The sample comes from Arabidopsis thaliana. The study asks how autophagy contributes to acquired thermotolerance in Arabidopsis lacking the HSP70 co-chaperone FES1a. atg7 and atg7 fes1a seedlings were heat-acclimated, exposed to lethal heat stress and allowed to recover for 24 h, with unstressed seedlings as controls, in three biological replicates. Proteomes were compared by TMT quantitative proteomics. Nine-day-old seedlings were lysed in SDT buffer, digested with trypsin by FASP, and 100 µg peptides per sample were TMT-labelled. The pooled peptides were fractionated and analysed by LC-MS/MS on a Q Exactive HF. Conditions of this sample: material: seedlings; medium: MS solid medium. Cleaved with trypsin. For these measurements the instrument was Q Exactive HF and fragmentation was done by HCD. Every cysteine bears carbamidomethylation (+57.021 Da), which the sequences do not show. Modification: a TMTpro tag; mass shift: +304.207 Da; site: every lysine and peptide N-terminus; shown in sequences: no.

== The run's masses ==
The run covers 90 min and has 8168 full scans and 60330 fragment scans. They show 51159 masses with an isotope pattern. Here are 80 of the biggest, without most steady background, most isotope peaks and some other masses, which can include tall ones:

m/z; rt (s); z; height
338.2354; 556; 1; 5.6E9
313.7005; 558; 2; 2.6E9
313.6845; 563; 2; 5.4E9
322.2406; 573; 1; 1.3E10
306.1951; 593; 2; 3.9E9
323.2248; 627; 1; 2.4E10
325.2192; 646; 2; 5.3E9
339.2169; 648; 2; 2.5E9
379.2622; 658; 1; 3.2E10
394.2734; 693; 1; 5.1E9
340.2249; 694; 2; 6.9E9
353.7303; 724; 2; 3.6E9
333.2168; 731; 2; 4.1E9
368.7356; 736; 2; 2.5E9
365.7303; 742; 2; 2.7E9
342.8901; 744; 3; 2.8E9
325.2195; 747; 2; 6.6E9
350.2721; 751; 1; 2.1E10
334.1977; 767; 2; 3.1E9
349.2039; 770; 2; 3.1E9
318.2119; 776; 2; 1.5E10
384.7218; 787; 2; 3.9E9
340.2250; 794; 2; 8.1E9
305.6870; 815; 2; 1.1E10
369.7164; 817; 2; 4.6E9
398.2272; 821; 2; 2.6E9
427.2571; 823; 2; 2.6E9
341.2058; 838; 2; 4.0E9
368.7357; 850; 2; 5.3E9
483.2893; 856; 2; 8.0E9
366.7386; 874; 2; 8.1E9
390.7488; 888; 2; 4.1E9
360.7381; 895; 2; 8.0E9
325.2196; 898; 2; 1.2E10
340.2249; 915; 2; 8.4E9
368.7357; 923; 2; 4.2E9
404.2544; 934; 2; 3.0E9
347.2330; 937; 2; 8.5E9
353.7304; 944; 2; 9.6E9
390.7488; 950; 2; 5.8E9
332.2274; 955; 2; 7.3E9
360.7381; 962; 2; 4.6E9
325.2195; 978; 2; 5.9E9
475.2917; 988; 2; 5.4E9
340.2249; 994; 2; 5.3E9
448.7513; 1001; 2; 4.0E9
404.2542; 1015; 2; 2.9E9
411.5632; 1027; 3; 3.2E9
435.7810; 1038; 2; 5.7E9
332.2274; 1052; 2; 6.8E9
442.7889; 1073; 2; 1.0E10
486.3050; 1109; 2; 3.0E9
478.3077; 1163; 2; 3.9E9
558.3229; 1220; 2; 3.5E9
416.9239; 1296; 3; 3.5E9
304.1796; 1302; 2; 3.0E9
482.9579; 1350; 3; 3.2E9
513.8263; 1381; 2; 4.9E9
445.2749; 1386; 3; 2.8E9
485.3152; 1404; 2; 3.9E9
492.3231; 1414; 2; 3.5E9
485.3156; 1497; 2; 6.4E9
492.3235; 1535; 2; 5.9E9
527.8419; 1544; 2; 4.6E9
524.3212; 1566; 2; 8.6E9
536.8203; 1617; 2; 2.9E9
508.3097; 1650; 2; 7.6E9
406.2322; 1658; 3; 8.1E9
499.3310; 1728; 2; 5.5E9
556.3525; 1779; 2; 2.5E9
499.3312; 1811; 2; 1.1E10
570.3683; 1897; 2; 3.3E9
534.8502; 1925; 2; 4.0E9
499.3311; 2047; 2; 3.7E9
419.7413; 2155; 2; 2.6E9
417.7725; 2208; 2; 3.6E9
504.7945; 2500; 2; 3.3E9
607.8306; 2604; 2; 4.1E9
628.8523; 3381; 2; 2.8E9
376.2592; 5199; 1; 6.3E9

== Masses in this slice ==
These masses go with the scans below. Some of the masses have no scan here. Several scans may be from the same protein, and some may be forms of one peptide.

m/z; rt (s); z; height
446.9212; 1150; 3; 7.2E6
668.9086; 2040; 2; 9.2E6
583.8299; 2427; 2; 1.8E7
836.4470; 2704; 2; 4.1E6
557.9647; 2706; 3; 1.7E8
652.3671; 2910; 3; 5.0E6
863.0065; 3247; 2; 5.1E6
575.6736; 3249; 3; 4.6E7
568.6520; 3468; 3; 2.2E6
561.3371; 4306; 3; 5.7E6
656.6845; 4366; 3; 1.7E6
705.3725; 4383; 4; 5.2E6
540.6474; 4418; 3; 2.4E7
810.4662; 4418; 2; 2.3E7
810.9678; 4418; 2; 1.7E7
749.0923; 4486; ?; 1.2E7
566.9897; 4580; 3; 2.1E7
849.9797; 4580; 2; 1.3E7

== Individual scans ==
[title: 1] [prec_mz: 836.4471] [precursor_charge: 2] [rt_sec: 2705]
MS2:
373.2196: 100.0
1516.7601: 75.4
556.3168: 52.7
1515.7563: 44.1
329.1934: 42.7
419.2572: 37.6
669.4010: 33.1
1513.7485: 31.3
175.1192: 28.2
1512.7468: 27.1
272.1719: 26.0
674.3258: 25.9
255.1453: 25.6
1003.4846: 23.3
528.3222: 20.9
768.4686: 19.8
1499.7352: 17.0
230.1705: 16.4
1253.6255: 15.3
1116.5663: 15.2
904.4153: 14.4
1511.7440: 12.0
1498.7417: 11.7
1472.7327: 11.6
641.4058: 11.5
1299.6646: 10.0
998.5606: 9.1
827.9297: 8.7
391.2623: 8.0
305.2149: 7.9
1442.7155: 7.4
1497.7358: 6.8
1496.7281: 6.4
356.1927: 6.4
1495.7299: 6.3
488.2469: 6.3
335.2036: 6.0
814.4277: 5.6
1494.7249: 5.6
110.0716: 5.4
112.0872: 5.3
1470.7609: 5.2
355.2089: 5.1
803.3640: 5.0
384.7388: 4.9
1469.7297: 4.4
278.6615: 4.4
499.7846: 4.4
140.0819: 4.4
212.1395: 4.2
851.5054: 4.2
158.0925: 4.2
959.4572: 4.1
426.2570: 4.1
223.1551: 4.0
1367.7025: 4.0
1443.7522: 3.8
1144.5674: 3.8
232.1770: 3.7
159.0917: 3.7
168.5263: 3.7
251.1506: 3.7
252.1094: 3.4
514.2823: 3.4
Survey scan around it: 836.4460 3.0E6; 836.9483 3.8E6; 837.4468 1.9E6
Suggested sequence: NHIVTEWDTPR
ID confidence: 99%
Matched peaks:
110.0716	immonium H
112.0872	immonium R-NH3
158.0925	y1-NH3
159.0917	immonium W
175.1192	y1
223.1551	int(HI-CO)
251.1506	int(HI)
255.1453	y2-NH3
272.1719	y2
305.2149	cleaved tag
355.2089	y3-H2O
356.1927	y3-NH3
373.2196	y3
391.2623	a1
419.2572	b1
426.2570	b5-H2O 2+
488.2469	y4
499.7846	b6 2+
528.3222	a2
556.3168	b2
641.4058	a3
669.4010	b3
674.3258	y5
768.4686	b4
803.3640	y6
827.9297	precursor-NH3 2+
851.5054	b5-H2O
904.4153	y7
998.5606	b6
1003.4846	y8
1116.5663	y9
1253.6255	y10
1299.6646	b8

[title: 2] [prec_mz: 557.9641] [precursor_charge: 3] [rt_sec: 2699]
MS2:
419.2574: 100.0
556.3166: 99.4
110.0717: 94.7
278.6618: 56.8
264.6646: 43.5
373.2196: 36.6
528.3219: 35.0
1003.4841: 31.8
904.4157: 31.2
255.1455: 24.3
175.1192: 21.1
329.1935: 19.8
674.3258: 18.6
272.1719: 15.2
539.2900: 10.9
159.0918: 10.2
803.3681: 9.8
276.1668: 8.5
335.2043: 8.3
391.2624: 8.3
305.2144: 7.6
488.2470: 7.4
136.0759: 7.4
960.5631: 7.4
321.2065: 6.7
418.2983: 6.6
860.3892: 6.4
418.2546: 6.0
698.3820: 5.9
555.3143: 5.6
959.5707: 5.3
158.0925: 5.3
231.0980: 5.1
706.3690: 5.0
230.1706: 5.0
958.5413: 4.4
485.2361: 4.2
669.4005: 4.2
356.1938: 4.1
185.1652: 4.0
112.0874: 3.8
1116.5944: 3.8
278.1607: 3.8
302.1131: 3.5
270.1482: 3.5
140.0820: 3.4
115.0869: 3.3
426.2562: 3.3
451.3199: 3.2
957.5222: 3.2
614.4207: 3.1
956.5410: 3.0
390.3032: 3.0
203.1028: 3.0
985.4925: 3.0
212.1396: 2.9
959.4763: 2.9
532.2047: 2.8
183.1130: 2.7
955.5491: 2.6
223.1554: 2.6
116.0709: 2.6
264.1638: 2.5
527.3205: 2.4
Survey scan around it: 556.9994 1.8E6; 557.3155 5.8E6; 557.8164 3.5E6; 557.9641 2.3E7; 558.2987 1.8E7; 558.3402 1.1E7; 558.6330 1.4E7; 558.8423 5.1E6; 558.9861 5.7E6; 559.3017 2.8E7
The same neutral mass as scan 1, in a different charge state and at about the same time. The peaks in common include that scan's y1, y2, y3, y4, y5, y6, y7 and y8.
Suggested sequence: NHIVTEWDTPR
ID confidence: 99%
Matched peaks:
110.0717	immonium H
112.0874	immonium R-NH3
158.0925	y1-NH3
159.0918	immonium W
175.1192	y1
203.1028	int(TE-CO)
231.0980	int(TE)
255.1455	y2-NH3
270.1482	b2-NH3 2+
272.1719	y2
278.6618	b2 2+
302.1131	int(WD)
305.2144	cleaved tag
335.2043	b3 2+
356.1938	y3-NH3
373.2196	y3
391.2624	a1
419.2574	b1
426.2562	b5-H2O 2+
488.2470	y4
528.3219	a2
532.2047	int(TEWD)
539.2900	b2-NH3
556.3166	b2
669.4005	b3
674.3258	y5
803.3681	y6
904.4157	y7
1003.4841	y8

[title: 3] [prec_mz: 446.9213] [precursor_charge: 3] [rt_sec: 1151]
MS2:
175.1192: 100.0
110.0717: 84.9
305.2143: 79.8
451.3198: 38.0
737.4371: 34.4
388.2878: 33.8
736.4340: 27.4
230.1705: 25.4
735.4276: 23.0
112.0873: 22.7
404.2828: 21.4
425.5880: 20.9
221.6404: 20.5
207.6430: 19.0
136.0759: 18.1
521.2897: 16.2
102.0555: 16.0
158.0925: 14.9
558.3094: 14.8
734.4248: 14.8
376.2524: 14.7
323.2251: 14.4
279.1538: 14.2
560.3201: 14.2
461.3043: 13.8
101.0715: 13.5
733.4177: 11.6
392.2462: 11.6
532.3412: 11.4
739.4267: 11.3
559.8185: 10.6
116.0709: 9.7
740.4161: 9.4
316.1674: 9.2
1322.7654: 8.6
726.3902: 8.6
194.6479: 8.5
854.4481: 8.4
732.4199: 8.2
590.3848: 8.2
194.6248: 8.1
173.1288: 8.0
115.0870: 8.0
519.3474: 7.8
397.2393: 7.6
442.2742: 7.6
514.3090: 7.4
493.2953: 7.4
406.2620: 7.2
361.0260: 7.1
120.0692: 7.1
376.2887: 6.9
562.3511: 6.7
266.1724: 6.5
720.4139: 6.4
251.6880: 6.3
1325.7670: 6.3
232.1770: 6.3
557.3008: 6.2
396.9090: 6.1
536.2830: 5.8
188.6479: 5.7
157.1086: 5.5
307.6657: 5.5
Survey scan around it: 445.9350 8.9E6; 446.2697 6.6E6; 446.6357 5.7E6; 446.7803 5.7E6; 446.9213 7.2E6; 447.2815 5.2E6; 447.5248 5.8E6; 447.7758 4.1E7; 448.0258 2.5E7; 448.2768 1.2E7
Suggested sequence: VQM[+15.9949]ESIRR
ID confidence: 65%
Matched peaks:
101.0715	immonium Q
102.0555	immonium E
112.0873	immonium R-NH3
157.1086	y1-H2O
158.0925	y1-NH3
175.1192	y1
266.1724	y4 2+
305.2143	cleaved tag
376.2887	a1
404.2828	b1
425.5880	precursor-CH4SO 3+
514.3090	y4-NH3
532.3412	b2

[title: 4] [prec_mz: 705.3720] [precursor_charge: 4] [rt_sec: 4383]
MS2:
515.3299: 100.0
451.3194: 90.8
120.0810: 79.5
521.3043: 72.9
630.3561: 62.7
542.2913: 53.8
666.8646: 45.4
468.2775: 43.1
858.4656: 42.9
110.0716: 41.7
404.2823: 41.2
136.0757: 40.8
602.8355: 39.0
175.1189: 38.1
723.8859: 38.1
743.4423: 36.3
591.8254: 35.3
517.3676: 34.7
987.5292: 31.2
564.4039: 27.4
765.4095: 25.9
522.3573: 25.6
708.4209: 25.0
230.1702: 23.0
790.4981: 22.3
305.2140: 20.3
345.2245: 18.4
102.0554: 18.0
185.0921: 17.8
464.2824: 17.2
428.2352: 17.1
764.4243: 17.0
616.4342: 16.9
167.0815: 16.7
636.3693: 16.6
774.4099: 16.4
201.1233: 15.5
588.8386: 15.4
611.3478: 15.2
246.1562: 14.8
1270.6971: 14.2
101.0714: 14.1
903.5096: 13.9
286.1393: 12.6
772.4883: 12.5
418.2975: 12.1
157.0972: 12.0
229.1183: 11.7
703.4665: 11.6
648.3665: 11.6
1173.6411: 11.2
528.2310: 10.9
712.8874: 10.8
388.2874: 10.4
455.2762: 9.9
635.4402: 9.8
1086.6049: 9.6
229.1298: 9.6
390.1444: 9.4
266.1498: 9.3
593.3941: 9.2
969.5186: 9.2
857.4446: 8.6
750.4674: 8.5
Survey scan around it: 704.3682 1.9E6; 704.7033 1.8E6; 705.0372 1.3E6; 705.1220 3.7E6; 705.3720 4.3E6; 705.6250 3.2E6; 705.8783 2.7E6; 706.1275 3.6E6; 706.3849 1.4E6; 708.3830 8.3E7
Suggested sequence: VIVSSHNYQNTPSVEDLDGLVAR picked at isotope +1
ID confidence: 99%
Matched peaks:
101.0714	immonium Q
102.0554	immonium E
110.0716	immonium H
136.0757	immonium Y
157.0972	int(PS-CO)
167.0815	int(PS-H2O)
175.1189	y1
185.0921	int(PS)
201.1233	int(VE-CO)
229.1183	int(VE)
229.1298	y2-NH3
246.1562	y2
286.1393	int(TPS)
305.2140	cleaved tag
345.2245	y3
404.2823	b1
455.2762	b6-H2O 2+
464.2824	b6 2+
515.3299	y5
517.3676	b2
521.3043	b7 2+
528.2310	int(PSVED)
602.8355	b8 2+
616.4342	b3
630.3561	y6
666.8646	b9 2+
703.4665	b4
723.8859	b10 2+
743.4423	y7
765.4095	b11-H2O 2+
772.4883	b5-H2O
774.4099	b11 2+
790.4981	b5
857.4446	b13-H2O 2+
858.4656	y8

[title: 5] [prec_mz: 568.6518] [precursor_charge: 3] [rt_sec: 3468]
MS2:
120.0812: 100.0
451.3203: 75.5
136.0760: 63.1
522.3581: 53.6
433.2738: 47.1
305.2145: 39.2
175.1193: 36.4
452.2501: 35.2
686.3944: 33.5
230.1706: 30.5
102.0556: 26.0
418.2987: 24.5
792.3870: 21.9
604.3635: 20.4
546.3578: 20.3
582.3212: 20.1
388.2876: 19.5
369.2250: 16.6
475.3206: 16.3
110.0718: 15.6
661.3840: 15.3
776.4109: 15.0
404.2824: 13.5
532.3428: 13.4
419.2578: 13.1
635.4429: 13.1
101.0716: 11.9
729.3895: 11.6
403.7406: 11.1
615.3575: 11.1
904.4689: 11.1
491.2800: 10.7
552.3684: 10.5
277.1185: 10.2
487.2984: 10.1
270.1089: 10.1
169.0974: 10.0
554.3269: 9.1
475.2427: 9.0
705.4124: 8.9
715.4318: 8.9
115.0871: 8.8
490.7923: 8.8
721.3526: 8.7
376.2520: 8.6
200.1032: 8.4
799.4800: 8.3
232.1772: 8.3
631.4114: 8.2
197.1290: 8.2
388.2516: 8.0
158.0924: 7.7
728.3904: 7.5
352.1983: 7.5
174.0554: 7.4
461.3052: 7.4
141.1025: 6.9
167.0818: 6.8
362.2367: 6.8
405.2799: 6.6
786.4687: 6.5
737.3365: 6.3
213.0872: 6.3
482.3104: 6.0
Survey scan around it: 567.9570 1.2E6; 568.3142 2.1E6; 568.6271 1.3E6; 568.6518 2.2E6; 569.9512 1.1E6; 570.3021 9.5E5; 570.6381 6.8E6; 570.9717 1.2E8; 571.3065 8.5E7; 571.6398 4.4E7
Suggested sequence: QIDDQIAQLQAR picked at isotope +1
ID confidence: 99%
Matched peaks:
101.0716	immonium Q
158.0924	y1-NH3
175.1193	y1
305.2145	cleaved tag
405.2799	a1
433.2738	b1
487.2984	y4
546.3578	b2
615.3575	y5
661.3840	b3
686.3944	y6
776.4109	b4
799.4800	y7
904.4689	b5

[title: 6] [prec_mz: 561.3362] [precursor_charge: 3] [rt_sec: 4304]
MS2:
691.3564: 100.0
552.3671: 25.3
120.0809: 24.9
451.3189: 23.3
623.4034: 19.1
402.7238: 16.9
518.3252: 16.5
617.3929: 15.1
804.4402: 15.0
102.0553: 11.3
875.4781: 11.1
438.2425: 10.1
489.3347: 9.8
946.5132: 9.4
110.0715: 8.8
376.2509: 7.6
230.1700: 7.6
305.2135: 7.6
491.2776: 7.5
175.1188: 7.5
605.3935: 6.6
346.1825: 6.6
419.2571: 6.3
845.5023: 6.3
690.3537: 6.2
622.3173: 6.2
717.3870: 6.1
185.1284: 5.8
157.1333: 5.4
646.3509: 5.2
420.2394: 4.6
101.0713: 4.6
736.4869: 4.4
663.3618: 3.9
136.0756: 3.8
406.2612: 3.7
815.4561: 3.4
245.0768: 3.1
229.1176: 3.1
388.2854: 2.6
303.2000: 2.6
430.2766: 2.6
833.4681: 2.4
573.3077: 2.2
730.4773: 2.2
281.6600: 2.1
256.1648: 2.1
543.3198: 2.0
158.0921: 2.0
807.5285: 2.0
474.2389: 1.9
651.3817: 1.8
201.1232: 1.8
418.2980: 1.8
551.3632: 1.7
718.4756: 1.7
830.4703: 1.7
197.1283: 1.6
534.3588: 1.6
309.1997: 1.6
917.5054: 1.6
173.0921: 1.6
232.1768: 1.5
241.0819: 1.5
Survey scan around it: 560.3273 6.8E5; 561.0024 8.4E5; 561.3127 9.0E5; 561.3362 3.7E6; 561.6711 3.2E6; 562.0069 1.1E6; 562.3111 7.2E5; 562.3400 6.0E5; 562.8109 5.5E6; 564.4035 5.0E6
Suggested sequence: DAAEIAALATK
ID confidence: 99%
Matched peaks:
102.0553	immonium E
157.1333	int(IA-CO)
173.0921	int(AT)
185.1284	int(IA)
256.1648	int(IAA)
303.2000	y3-H2O 2+
305.2135	cleaved tag
420.2394	b1
451.3189	y1
491.2776	b2
534.3588	y2-H2O
552.3671	y2
605.3935	y3-H2O
623.4034	y3
663.3618	a4
691.3564	b4
718.4756	y4-H2O
736.4869	y4
804.4402	b5
807.5285	y5
875.4781	b6
946.5132	b7

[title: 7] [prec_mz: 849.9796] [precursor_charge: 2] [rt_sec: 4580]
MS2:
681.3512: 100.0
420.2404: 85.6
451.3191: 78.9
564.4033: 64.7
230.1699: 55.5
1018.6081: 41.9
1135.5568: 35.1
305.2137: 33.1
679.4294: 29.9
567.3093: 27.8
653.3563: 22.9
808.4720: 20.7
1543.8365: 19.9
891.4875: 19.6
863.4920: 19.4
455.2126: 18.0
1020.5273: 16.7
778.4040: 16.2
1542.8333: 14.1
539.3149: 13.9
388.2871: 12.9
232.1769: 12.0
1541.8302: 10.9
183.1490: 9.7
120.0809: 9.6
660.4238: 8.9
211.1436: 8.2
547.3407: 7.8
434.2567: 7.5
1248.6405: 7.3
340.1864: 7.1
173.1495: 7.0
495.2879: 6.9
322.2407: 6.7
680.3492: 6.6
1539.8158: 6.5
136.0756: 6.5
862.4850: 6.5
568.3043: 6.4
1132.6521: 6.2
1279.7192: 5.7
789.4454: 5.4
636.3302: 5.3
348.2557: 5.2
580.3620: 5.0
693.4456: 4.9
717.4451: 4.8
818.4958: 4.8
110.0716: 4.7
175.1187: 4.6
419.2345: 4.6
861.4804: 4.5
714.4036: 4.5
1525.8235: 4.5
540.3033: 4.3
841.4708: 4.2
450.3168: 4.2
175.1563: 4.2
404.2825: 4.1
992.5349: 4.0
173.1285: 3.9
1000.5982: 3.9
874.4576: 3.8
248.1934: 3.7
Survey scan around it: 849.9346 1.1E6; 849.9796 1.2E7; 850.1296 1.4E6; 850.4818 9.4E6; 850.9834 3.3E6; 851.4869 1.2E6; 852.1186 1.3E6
Suggested sequence: DFNPLEDLK
ID confidence: 99%
Matched peaks:
120.0809	immonium F
183.1490	int(PL-CO)
211.1436	int(PL)
305.2137	cleaved tag
340.1864	int(PLE)
420.2404	b1
451.3191	y1
455.2126	int(PLED)
539.3149	a2
564.4033	y2
567.3093	b2
653.3563	a3
679.4294	y3
681.3512	b3
778.4040	b4
808.4720	y4
841.4708	precursor-NH3 2+
863.4920	a5
874.4576	b5-NH3
891.4875	b5
992.5349	a6
1000.5982	y6-H2O
1018.6081	y6
1020.5273	b6
1132.6521	y7
1135.5568	b7
1248.6405	b8
1279.7192	y8

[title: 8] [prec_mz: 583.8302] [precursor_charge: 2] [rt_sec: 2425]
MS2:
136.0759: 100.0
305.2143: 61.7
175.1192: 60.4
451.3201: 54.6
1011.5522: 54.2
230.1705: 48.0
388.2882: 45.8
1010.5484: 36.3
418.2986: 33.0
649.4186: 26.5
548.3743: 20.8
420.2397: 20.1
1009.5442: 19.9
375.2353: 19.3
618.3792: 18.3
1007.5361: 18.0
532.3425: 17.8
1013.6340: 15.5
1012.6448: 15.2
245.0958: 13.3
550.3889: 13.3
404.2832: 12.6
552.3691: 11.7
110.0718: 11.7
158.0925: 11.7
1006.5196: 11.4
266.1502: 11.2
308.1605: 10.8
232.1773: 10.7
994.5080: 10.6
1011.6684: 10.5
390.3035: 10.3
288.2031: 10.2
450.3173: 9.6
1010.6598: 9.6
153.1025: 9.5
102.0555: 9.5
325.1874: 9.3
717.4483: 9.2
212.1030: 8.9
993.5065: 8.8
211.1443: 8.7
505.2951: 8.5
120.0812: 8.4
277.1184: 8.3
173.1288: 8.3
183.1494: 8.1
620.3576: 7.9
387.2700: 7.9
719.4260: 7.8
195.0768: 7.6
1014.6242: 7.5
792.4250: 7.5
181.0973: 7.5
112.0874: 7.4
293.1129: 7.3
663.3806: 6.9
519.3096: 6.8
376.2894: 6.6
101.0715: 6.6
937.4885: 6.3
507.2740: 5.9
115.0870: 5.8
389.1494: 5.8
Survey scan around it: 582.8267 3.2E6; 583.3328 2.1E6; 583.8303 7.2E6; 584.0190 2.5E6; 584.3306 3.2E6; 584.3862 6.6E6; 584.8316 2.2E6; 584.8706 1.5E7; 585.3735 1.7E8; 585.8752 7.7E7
Suggested sequence: VQMESIR
ID confidence: 90%
Matched peaks:
101.0715	immonium Q
102.0555	immonium E
112.0874	immonium R-NH3
158.0925	y1-NH3
175.1192	y1
288.2031	y2
305.2143	cleaved tag
375.2353	y3
376.2894	a1
404.2832	b1
532.3425	b2
663.3806	b3
792.4250	b4

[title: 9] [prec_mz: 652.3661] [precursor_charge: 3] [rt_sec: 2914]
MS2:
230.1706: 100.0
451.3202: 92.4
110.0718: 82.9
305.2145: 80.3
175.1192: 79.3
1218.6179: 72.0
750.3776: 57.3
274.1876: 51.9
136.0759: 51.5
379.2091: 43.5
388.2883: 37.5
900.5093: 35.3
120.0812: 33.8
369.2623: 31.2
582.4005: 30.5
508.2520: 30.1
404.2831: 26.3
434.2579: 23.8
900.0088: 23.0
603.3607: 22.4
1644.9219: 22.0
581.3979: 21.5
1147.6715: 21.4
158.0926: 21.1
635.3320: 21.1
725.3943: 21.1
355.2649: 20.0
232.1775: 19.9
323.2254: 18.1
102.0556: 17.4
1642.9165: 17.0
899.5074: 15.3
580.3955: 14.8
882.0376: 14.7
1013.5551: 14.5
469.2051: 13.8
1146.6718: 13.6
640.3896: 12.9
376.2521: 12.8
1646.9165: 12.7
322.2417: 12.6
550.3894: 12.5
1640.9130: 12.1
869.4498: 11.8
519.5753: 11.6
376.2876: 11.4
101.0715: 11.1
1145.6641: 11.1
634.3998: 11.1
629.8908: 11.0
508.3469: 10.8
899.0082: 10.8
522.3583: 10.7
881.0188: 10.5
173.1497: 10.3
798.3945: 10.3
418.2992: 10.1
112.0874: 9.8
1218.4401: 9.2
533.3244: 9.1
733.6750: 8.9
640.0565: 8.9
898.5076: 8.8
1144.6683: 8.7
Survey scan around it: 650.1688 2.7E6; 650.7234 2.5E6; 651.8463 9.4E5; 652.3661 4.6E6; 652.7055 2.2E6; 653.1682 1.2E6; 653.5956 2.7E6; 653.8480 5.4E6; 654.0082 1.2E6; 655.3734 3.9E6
Suggested sequence: KPGAQDIEEGFR
ID confidence: 90%
Matched peaks:
101.0715	immonium Q
102.0556	immonium E
112.0874	immonium R-NH3
120.0812	immonium F
158.0926	y1-NH3
175.1192	y1
305.2145	cleaved tag
369.2623	b1 2+
379.2091	y3
508.2520	y4
603.3607	b6 2+
750.3776	y6

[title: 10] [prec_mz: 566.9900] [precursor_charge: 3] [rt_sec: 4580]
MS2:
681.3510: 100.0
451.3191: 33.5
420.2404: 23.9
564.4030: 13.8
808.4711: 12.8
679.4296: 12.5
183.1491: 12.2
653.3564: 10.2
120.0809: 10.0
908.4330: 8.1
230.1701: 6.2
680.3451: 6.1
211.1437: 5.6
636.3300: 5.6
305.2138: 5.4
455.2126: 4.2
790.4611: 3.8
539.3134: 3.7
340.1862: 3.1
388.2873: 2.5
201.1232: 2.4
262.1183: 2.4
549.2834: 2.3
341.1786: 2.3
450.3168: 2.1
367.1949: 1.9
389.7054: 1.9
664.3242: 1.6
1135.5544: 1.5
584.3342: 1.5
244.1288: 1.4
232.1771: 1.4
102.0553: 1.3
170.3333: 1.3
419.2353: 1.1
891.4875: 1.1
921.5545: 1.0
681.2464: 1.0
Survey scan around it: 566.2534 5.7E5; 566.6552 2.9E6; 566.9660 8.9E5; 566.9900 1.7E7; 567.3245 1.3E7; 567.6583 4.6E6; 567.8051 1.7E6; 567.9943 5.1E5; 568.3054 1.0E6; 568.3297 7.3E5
The same neutral mass as scan 7, at another charge and at about the same time. The peaks in common include that scan's b1, b3, b5, b7, y1, y2, y3 and y4.
Suggested sequence: DFNPLEDLK
ID confidence: 99%
Matched peaks:
102.0553	immonium E
120.0809	immonium F
183.1491	int(PL-CO)
211.1437	int(PL)
262.1183	int(FN)
305.2138	cleaved tag
340.1862	int(PLE)
420.2404	b1
451.3191	y1
455.2126	int(PLED)
539.3134	a2
564.4030	y2
653.3564	a3
664.3242	b3-NH3
679.4296	y3
681.3510	b3
790.4611	y4-H2O
808.4711	y4
891.4875	b5
921.5545	y5
1135.5544	b7

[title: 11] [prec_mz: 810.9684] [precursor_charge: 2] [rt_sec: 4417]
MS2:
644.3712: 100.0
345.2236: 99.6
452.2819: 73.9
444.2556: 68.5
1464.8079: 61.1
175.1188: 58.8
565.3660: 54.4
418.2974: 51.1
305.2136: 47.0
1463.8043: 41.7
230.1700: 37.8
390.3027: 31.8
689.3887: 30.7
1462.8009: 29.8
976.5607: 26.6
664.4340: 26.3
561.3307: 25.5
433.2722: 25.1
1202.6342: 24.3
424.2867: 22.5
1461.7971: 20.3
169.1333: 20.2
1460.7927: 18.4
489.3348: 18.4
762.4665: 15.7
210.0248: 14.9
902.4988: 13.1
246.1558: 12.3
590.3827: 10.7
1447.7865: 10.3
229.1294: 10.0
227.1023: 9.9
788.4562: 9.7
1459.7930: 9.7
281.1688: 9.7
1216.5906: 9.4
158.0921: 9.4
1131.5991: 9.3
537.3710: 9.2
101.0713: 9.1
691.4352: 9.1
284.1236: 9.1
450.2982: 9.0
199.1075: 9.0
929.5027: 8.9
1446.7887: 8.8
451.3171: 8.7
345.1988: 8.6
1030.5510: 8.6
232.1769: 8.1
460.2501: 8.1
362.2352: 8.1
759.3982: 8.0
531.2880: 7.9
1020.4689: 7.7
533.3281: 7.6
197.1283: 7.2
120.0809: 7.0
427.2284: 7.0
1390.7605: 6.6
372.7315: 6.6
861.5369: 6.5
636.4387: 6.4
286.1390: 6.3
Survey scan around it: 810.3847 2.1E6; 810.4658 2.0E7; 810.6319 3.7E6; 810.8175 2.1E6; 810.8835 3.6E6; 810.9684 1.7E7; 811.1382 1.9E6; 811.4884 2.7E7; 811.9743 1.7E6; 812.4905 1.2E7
Suggested sequence: IATTAVDIADVAR picked at isotope +1
ID confidence: 99%
Matched peaks:
158.0921	y1-NH3
175.1188	y1
229.1294	y2-NH3
246.1558	y2
286.1390	int(AVD)
305.2136	cleaved tag
345.2236	y3
390.3027	a1
418.2974	b1
460.2501	y4
489.3348	b2
531.2880	y5
590.3827	b3
644.3712	y6
691.4352	b4
759.3982	y7
762.4665	b5
861.5369	b6
929.5027	y9
976.5607	b7
1030.5510	y10
1131.5991	y11
1202.6342	y12

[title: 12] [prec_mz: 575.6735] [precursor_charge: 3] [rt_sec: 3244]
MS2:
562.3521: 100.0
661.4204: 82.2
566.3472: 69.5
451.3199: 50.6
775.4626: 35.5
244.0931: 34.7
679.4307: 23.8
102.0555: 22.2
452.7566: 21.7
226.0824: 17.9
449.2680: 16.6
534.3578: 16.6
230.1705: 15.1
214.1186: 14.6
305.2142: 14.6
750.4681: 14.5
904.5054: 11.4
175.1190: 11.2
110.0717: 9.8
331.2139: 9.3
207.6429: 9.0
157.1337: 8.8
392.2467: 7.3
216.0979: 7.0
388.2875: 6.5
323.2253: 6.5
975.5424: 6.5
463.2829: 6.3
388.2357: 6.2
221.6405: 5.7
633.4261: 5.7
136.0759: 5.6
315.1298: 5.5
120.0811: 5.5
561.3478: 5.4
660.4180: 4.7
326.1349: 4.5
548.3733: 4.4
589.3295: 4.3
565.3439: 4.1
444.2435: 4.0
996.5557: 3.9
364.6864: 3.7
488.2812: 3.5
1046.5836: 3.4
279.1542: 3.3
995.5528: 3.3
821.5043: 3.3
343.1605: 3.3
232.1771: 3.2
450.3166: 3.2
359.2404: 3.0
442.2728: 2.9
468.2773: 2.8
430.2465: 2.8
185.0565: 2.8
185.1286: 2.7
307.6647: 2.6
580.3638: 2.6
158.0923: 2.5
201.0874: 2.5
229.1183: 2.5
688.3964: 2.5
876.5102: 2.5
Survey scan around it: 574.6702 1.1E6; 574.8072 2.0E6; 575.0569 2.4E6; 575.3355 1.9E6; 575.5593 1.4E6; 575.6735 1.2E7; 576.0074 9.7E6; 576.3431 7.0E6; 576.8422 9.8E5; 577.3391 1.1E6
Suggested sequence: SGLVNEAAIDK
ID confidence: 99%
Matched peaks:
102.0555	immonium E
157.1337	int(AI-CO)
185.1286	int(AI)
201.0874	int(EA)
214.1186	int(VN)
216.0979	int(NE-CO)
226.0824	int(NE-H2O)
229.1183	int(ID)
244.0931	int(NE)
305.2142	cleaved tag
315.1298	int(NEA)
331.2139	y3-H2O 2+
343.1605	int(VNE)
392.2467	b1
449.2680	b2
451.3199	y1
534.3578	a3
562.3521	b3
566.3472	y2
633.4261	a4
661.4204	b4
679.4307	y3
750.4681	y4
775.4626	b5
821.5043	y5
876.5102	a6
904.5054	b6
975.5424	b7
1046.5836	b8

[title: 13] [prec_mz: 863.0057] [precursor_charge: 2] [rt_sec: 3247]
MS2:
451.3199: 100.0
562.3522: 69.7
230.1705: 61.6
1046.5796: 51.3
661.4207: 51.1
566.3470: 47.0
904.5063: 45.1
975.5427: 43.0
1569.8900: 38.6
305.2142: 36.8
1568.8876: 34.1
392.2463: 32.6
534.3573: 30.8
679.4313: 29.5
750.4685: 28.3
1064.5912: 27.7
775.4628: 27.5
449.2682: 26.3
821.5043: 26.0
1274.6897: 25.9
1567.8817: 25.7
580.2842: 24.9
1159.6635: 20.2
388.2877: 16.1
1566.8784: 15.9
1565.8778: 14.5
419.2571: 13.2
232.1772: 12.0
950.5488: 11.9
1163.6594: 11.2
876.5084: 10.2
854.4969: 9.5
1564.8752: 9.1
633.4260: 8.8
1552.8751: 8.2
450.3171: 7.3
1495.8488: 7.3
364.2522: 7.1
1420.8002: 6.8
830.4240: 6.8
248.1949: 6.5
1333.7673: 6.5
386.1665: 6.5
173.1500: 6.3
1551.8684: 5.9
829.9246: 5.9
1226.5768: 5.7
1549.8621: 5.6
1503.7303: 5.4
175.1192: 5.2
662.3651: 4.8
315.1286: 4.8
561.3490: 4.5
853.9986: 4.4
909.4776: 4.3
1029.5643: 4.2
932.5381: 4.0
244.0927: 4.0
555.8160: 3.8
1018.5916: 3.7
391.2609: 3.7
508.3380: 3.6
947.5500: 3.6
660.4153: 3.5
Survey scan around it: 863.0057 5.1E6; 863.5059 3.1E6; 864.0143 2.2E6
The same neutral mass as scan 12, in a different charge state and at about the same time. Shared peaks include that scan's b6, b7, b8, y1, y2, y3, y4 and y5.
Suggested sequence: SGLVNEAAIDK
ID confidence: 99%
Matched peaks:
244.0927	int(NE)
305.2142	cleaved tag
315.1286	int(NEA)
364.2522	a1
386.1665	int(NEAA)
392.2463	b1
449.2682	b2
451.3199	y1
534.3573	a3
562.3522	b3
566.3470	y2
633.4260	a4
661.4207	b4
679.4313	y3
750.4685	y4
775.4628	b5
821.5043	y5
853.9986	precursor-H2O 2+
854.4969	precursor-NH3 2+
876.5084	a6
904.5063	b6
932.5381	y6-H2O
947.5500	a7
950.5488	y6
975.5427	b7
1018.5916	a8
1046.5796	b8
1064.5912	y7
1159.6635	b9
1163.6594	y8
1274.6897	b10
1333.7673	y10

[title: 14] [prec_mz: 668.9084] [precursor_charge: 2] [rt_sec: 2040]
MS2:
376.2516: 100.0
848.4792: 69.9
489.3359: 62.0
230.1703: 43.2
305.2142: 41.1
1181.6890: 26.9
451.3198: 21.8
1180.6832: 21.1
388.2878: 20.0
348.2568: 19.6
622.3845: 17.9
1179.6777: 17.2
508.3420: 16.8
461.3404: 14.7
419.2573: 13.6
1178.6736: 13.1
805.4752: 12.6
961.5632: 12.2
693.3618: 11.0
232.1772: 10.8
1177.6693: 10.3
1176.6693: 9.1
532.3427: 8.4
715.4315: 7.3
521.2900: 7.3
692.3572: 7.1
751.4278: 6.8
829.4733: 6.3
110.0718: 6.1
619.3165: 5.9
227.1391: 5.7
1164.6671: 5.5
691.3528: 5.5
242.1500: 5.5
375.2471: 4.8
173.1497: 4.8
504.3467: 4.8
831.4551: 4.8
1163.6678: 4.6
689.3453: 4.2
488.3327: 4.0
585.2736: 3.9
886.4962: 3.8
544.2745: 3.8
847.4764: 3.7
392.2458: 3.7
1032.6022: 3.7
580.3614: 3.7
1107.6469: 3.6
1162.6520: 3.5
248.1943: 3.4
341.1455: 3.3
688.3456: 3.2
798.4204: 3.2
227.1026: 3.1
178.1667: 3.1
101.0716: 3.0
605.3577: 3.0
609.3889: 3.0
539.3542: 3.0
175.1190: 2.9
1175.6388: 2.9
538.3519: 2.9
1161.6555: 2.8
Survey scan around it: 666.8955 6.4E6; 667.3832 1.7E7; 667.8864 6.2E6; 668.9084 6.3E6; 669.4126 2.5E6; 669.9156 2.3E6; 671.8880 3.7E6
Suggested sequence: ALPENGK
ID confidence: 99%
Matched peaks:
227.1026	int(PE)
305.2142	cleaved tag
341.1455	int(PEN)
348.2568	a1
376.2516	b1
451.3198	y1
461.3404	a2
489.3359	b2
508.3420	y2
605.3577	y3-NH3
622.3845	y3
715.4315	b4
751.4278	y4
829.4733	b5
831.4551	y5-NH3
848.4792	y5
886.4962	b6
961.5632	y6

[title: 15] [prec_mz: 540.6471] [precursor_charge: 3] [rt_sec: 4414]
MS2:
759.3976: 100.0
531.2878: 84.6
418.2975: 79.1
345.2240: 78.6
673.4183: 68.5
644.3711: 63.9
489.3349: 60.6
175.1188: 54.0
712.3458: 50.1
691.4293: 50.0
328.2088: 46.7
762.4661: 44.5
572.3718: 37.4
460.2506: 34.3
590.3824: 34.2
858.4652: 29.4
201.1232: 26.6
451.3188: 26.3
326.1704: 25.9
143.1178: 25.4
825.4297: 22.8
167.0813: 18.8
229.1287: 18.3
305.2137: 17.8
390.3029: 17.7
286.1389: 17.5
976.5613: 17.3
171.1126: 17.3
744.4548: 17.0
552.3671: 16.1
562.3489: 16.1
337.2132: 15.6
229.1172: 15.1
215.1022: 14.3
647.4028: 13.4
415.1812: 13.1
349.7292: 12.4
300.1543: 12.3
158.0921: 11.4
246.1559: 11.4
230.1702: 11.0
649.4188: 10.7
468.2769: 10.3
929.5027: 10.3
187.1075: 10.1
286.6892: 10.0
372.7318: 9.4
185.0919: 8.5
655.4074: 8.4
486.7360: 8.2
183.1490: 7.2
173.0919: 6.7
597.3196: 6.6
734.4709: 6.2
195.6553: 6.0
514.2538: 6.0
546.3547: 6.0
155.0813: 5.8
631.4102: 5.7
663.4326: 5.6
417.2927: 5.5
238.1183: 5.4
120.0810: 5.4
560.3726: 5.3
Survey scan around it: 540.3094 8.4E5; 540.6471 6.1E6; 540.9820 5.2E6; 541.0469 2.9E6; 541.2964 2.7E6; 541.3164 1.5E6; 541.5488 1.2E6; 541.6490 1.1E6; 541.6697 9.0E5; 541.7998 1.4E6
Suggested sequence: IATTAVDIADVAR
ID confidence: 99%
Matched peaks:
143.1178	int(AV-CO)
155.0813	int(AT-H2O)
158.0921	y1-NH3
171.1126	int(AV)
173.0919	int(AT)
175.1188	y1
187.1075	int(VD-CO)
201.1232	int(DI-CO)
215.1022	int(VD)
229.1172	int(DI)
229.1287	y2-NH3
246.1559	y2
286.1389	int(AVD)
300.1543	int(DIA)
305.2137	cleaved tag
345.2240	y3
390.3029	a1
415.1812	int(DIAD)
418.2975	b1
460.2506	y4
489.3349	b2
531.2878	y5
572.3718	b3-H2O
590.3824	b3
644.3711	y6
663.4326	a4
673.4183	b4-H2O
691.4293	b4
734.4709	a5
744.4548	b5-H2O
759.3976	y7
762.4661	b5
858.4652	y8
929.5027	y9
976.5613	b7

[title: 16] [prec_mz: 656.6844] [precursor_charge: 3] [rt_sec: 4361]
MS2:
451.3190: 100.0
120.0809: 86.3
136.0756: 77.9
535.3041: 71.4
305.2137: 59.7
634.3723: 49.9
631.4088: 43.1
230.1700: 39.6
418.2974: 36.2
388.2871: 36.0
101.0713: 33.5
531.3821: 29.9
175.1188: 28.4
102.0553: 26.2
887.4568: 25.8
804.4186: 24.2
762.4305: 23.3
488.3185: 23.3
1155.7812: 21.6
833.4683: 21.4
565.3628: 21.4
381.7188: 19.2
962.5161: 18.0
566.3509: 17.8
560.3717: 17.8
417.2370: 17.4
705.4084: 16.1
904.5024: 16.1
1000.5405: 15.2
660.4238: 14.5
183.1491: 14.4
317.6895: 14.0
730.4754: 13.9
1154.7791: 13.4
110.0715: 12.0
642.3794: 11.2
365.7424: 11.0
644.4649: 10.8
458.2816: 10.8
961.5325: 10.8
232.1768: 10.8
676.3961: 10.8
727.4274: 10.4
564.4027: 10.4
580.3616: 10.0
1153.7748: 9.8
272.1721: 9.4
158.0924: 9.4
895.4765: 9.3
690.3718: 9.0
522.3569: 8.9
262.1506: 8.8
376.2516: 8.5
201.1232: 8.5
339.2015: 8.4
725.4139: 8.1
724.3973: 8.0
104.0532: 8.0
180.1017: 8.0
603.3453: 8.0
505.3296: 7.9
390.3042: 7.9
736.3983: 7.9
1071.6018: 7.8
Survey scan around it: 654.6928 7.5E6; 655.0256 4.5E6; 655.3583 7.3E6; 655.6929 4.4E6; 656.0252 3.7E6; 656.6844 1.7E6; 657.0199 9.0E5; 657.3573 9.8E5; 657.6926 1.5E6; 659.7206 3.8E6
Suggested sequence: TEVQAALM[+15.9949]NSDLLSR
ID confidence: 99%
Matched peaks:
101.0713	immonium Q
102.0553	immonium E
104.0532	immonium M
158.0924	y1-NH3
175.1188	y1
262.1506	y2
305.2137	cleaved tag
488.3185	y4
535.3041	b2
603.3453	y5
634.3723	b3
690.3718	y6
762.4305	b4
804.4186	y7
833.4683	b5
887.4568	y8-CH4SO
904.5024	b6
1000.5405	y9-CH4SO

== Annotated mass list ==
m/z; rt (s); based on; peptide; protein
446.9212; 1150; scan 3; VQM[+15.9949]ESIRR (uncertain); GC6, if the peptide is right
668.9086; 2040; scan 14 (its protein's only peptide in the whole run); ALPENGK; IGMT5 (rests on one peptide)
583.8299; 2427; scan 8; VQMESIR; GC6
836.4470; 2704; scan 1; NHIVTEWDTPR; GLO2
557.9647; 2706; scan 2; NHIVTEWDTPR; GLO2
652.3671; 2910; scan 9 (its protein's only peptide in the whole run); KPGAQDIEEGFR; UBP26 (rests on one peptide)
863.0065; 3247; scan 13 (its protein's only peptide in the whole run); SGLVNEAAIDK; BXL4 (rests on one peptide)
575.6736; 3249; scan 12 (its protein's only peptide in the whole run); SGLVNEAAIDK; BXL4 (rests on one peptide)
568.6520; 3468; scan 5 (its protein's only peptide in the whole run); QIDDQIAQLQAR picked at isotope +1; DUF7081 domain-containing protein (A0A5S9XF08) (rests on one peptide)
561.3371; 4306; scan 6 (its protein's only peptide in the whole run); DAAEIAALATK; DUF7081 domain-containing protein (A0A5S9XF08) (rests on one peptide)
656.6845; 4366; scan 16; TEVQAALM[+15.9949]NSDLLSR; GC6
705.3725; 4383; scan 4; VIVSSHNYQNTPSVEDLDGLVAR picked at isotope +1; EMB3004
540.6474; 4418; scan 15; IATTAVDIADVAR; EMB3004
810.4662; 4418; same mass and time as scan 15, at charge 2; IATTAVDIADVAR; EMB3004
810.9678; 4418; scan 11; IATTAVDIADVAR picked at isotope +1; EMB3004
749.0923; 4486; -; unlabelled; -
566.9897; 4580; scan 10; DFNPLEDLK; EMB3004
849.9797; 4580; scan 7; DFNPLEDLK; EMB3004

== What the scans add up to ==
- Scans 4, 7, 10, 11 and 15: 3 peptides of Bifunctional 3-dehydroquinate dehydratase/shikimate dehydrogenase, chloroplastic (EMB3004, Q9SQT8). These scans cover residues 132-140, 209-231 and 242-254 of its 603 residues.
- Scans 5 and 6: 2 peptides of DUF7081 domain-containing protein (At3g22520, A0A5S9XF08). These scans cover residues 425-435 and 517-528 of its 600 residues.
- Scans 8 and 16: 2 peptides of Golgin candidate 6 (GC6, B0F9L4). These scans cover residues 108-122 and 767-773 of its 914 residues. Scan 3 may belong here too.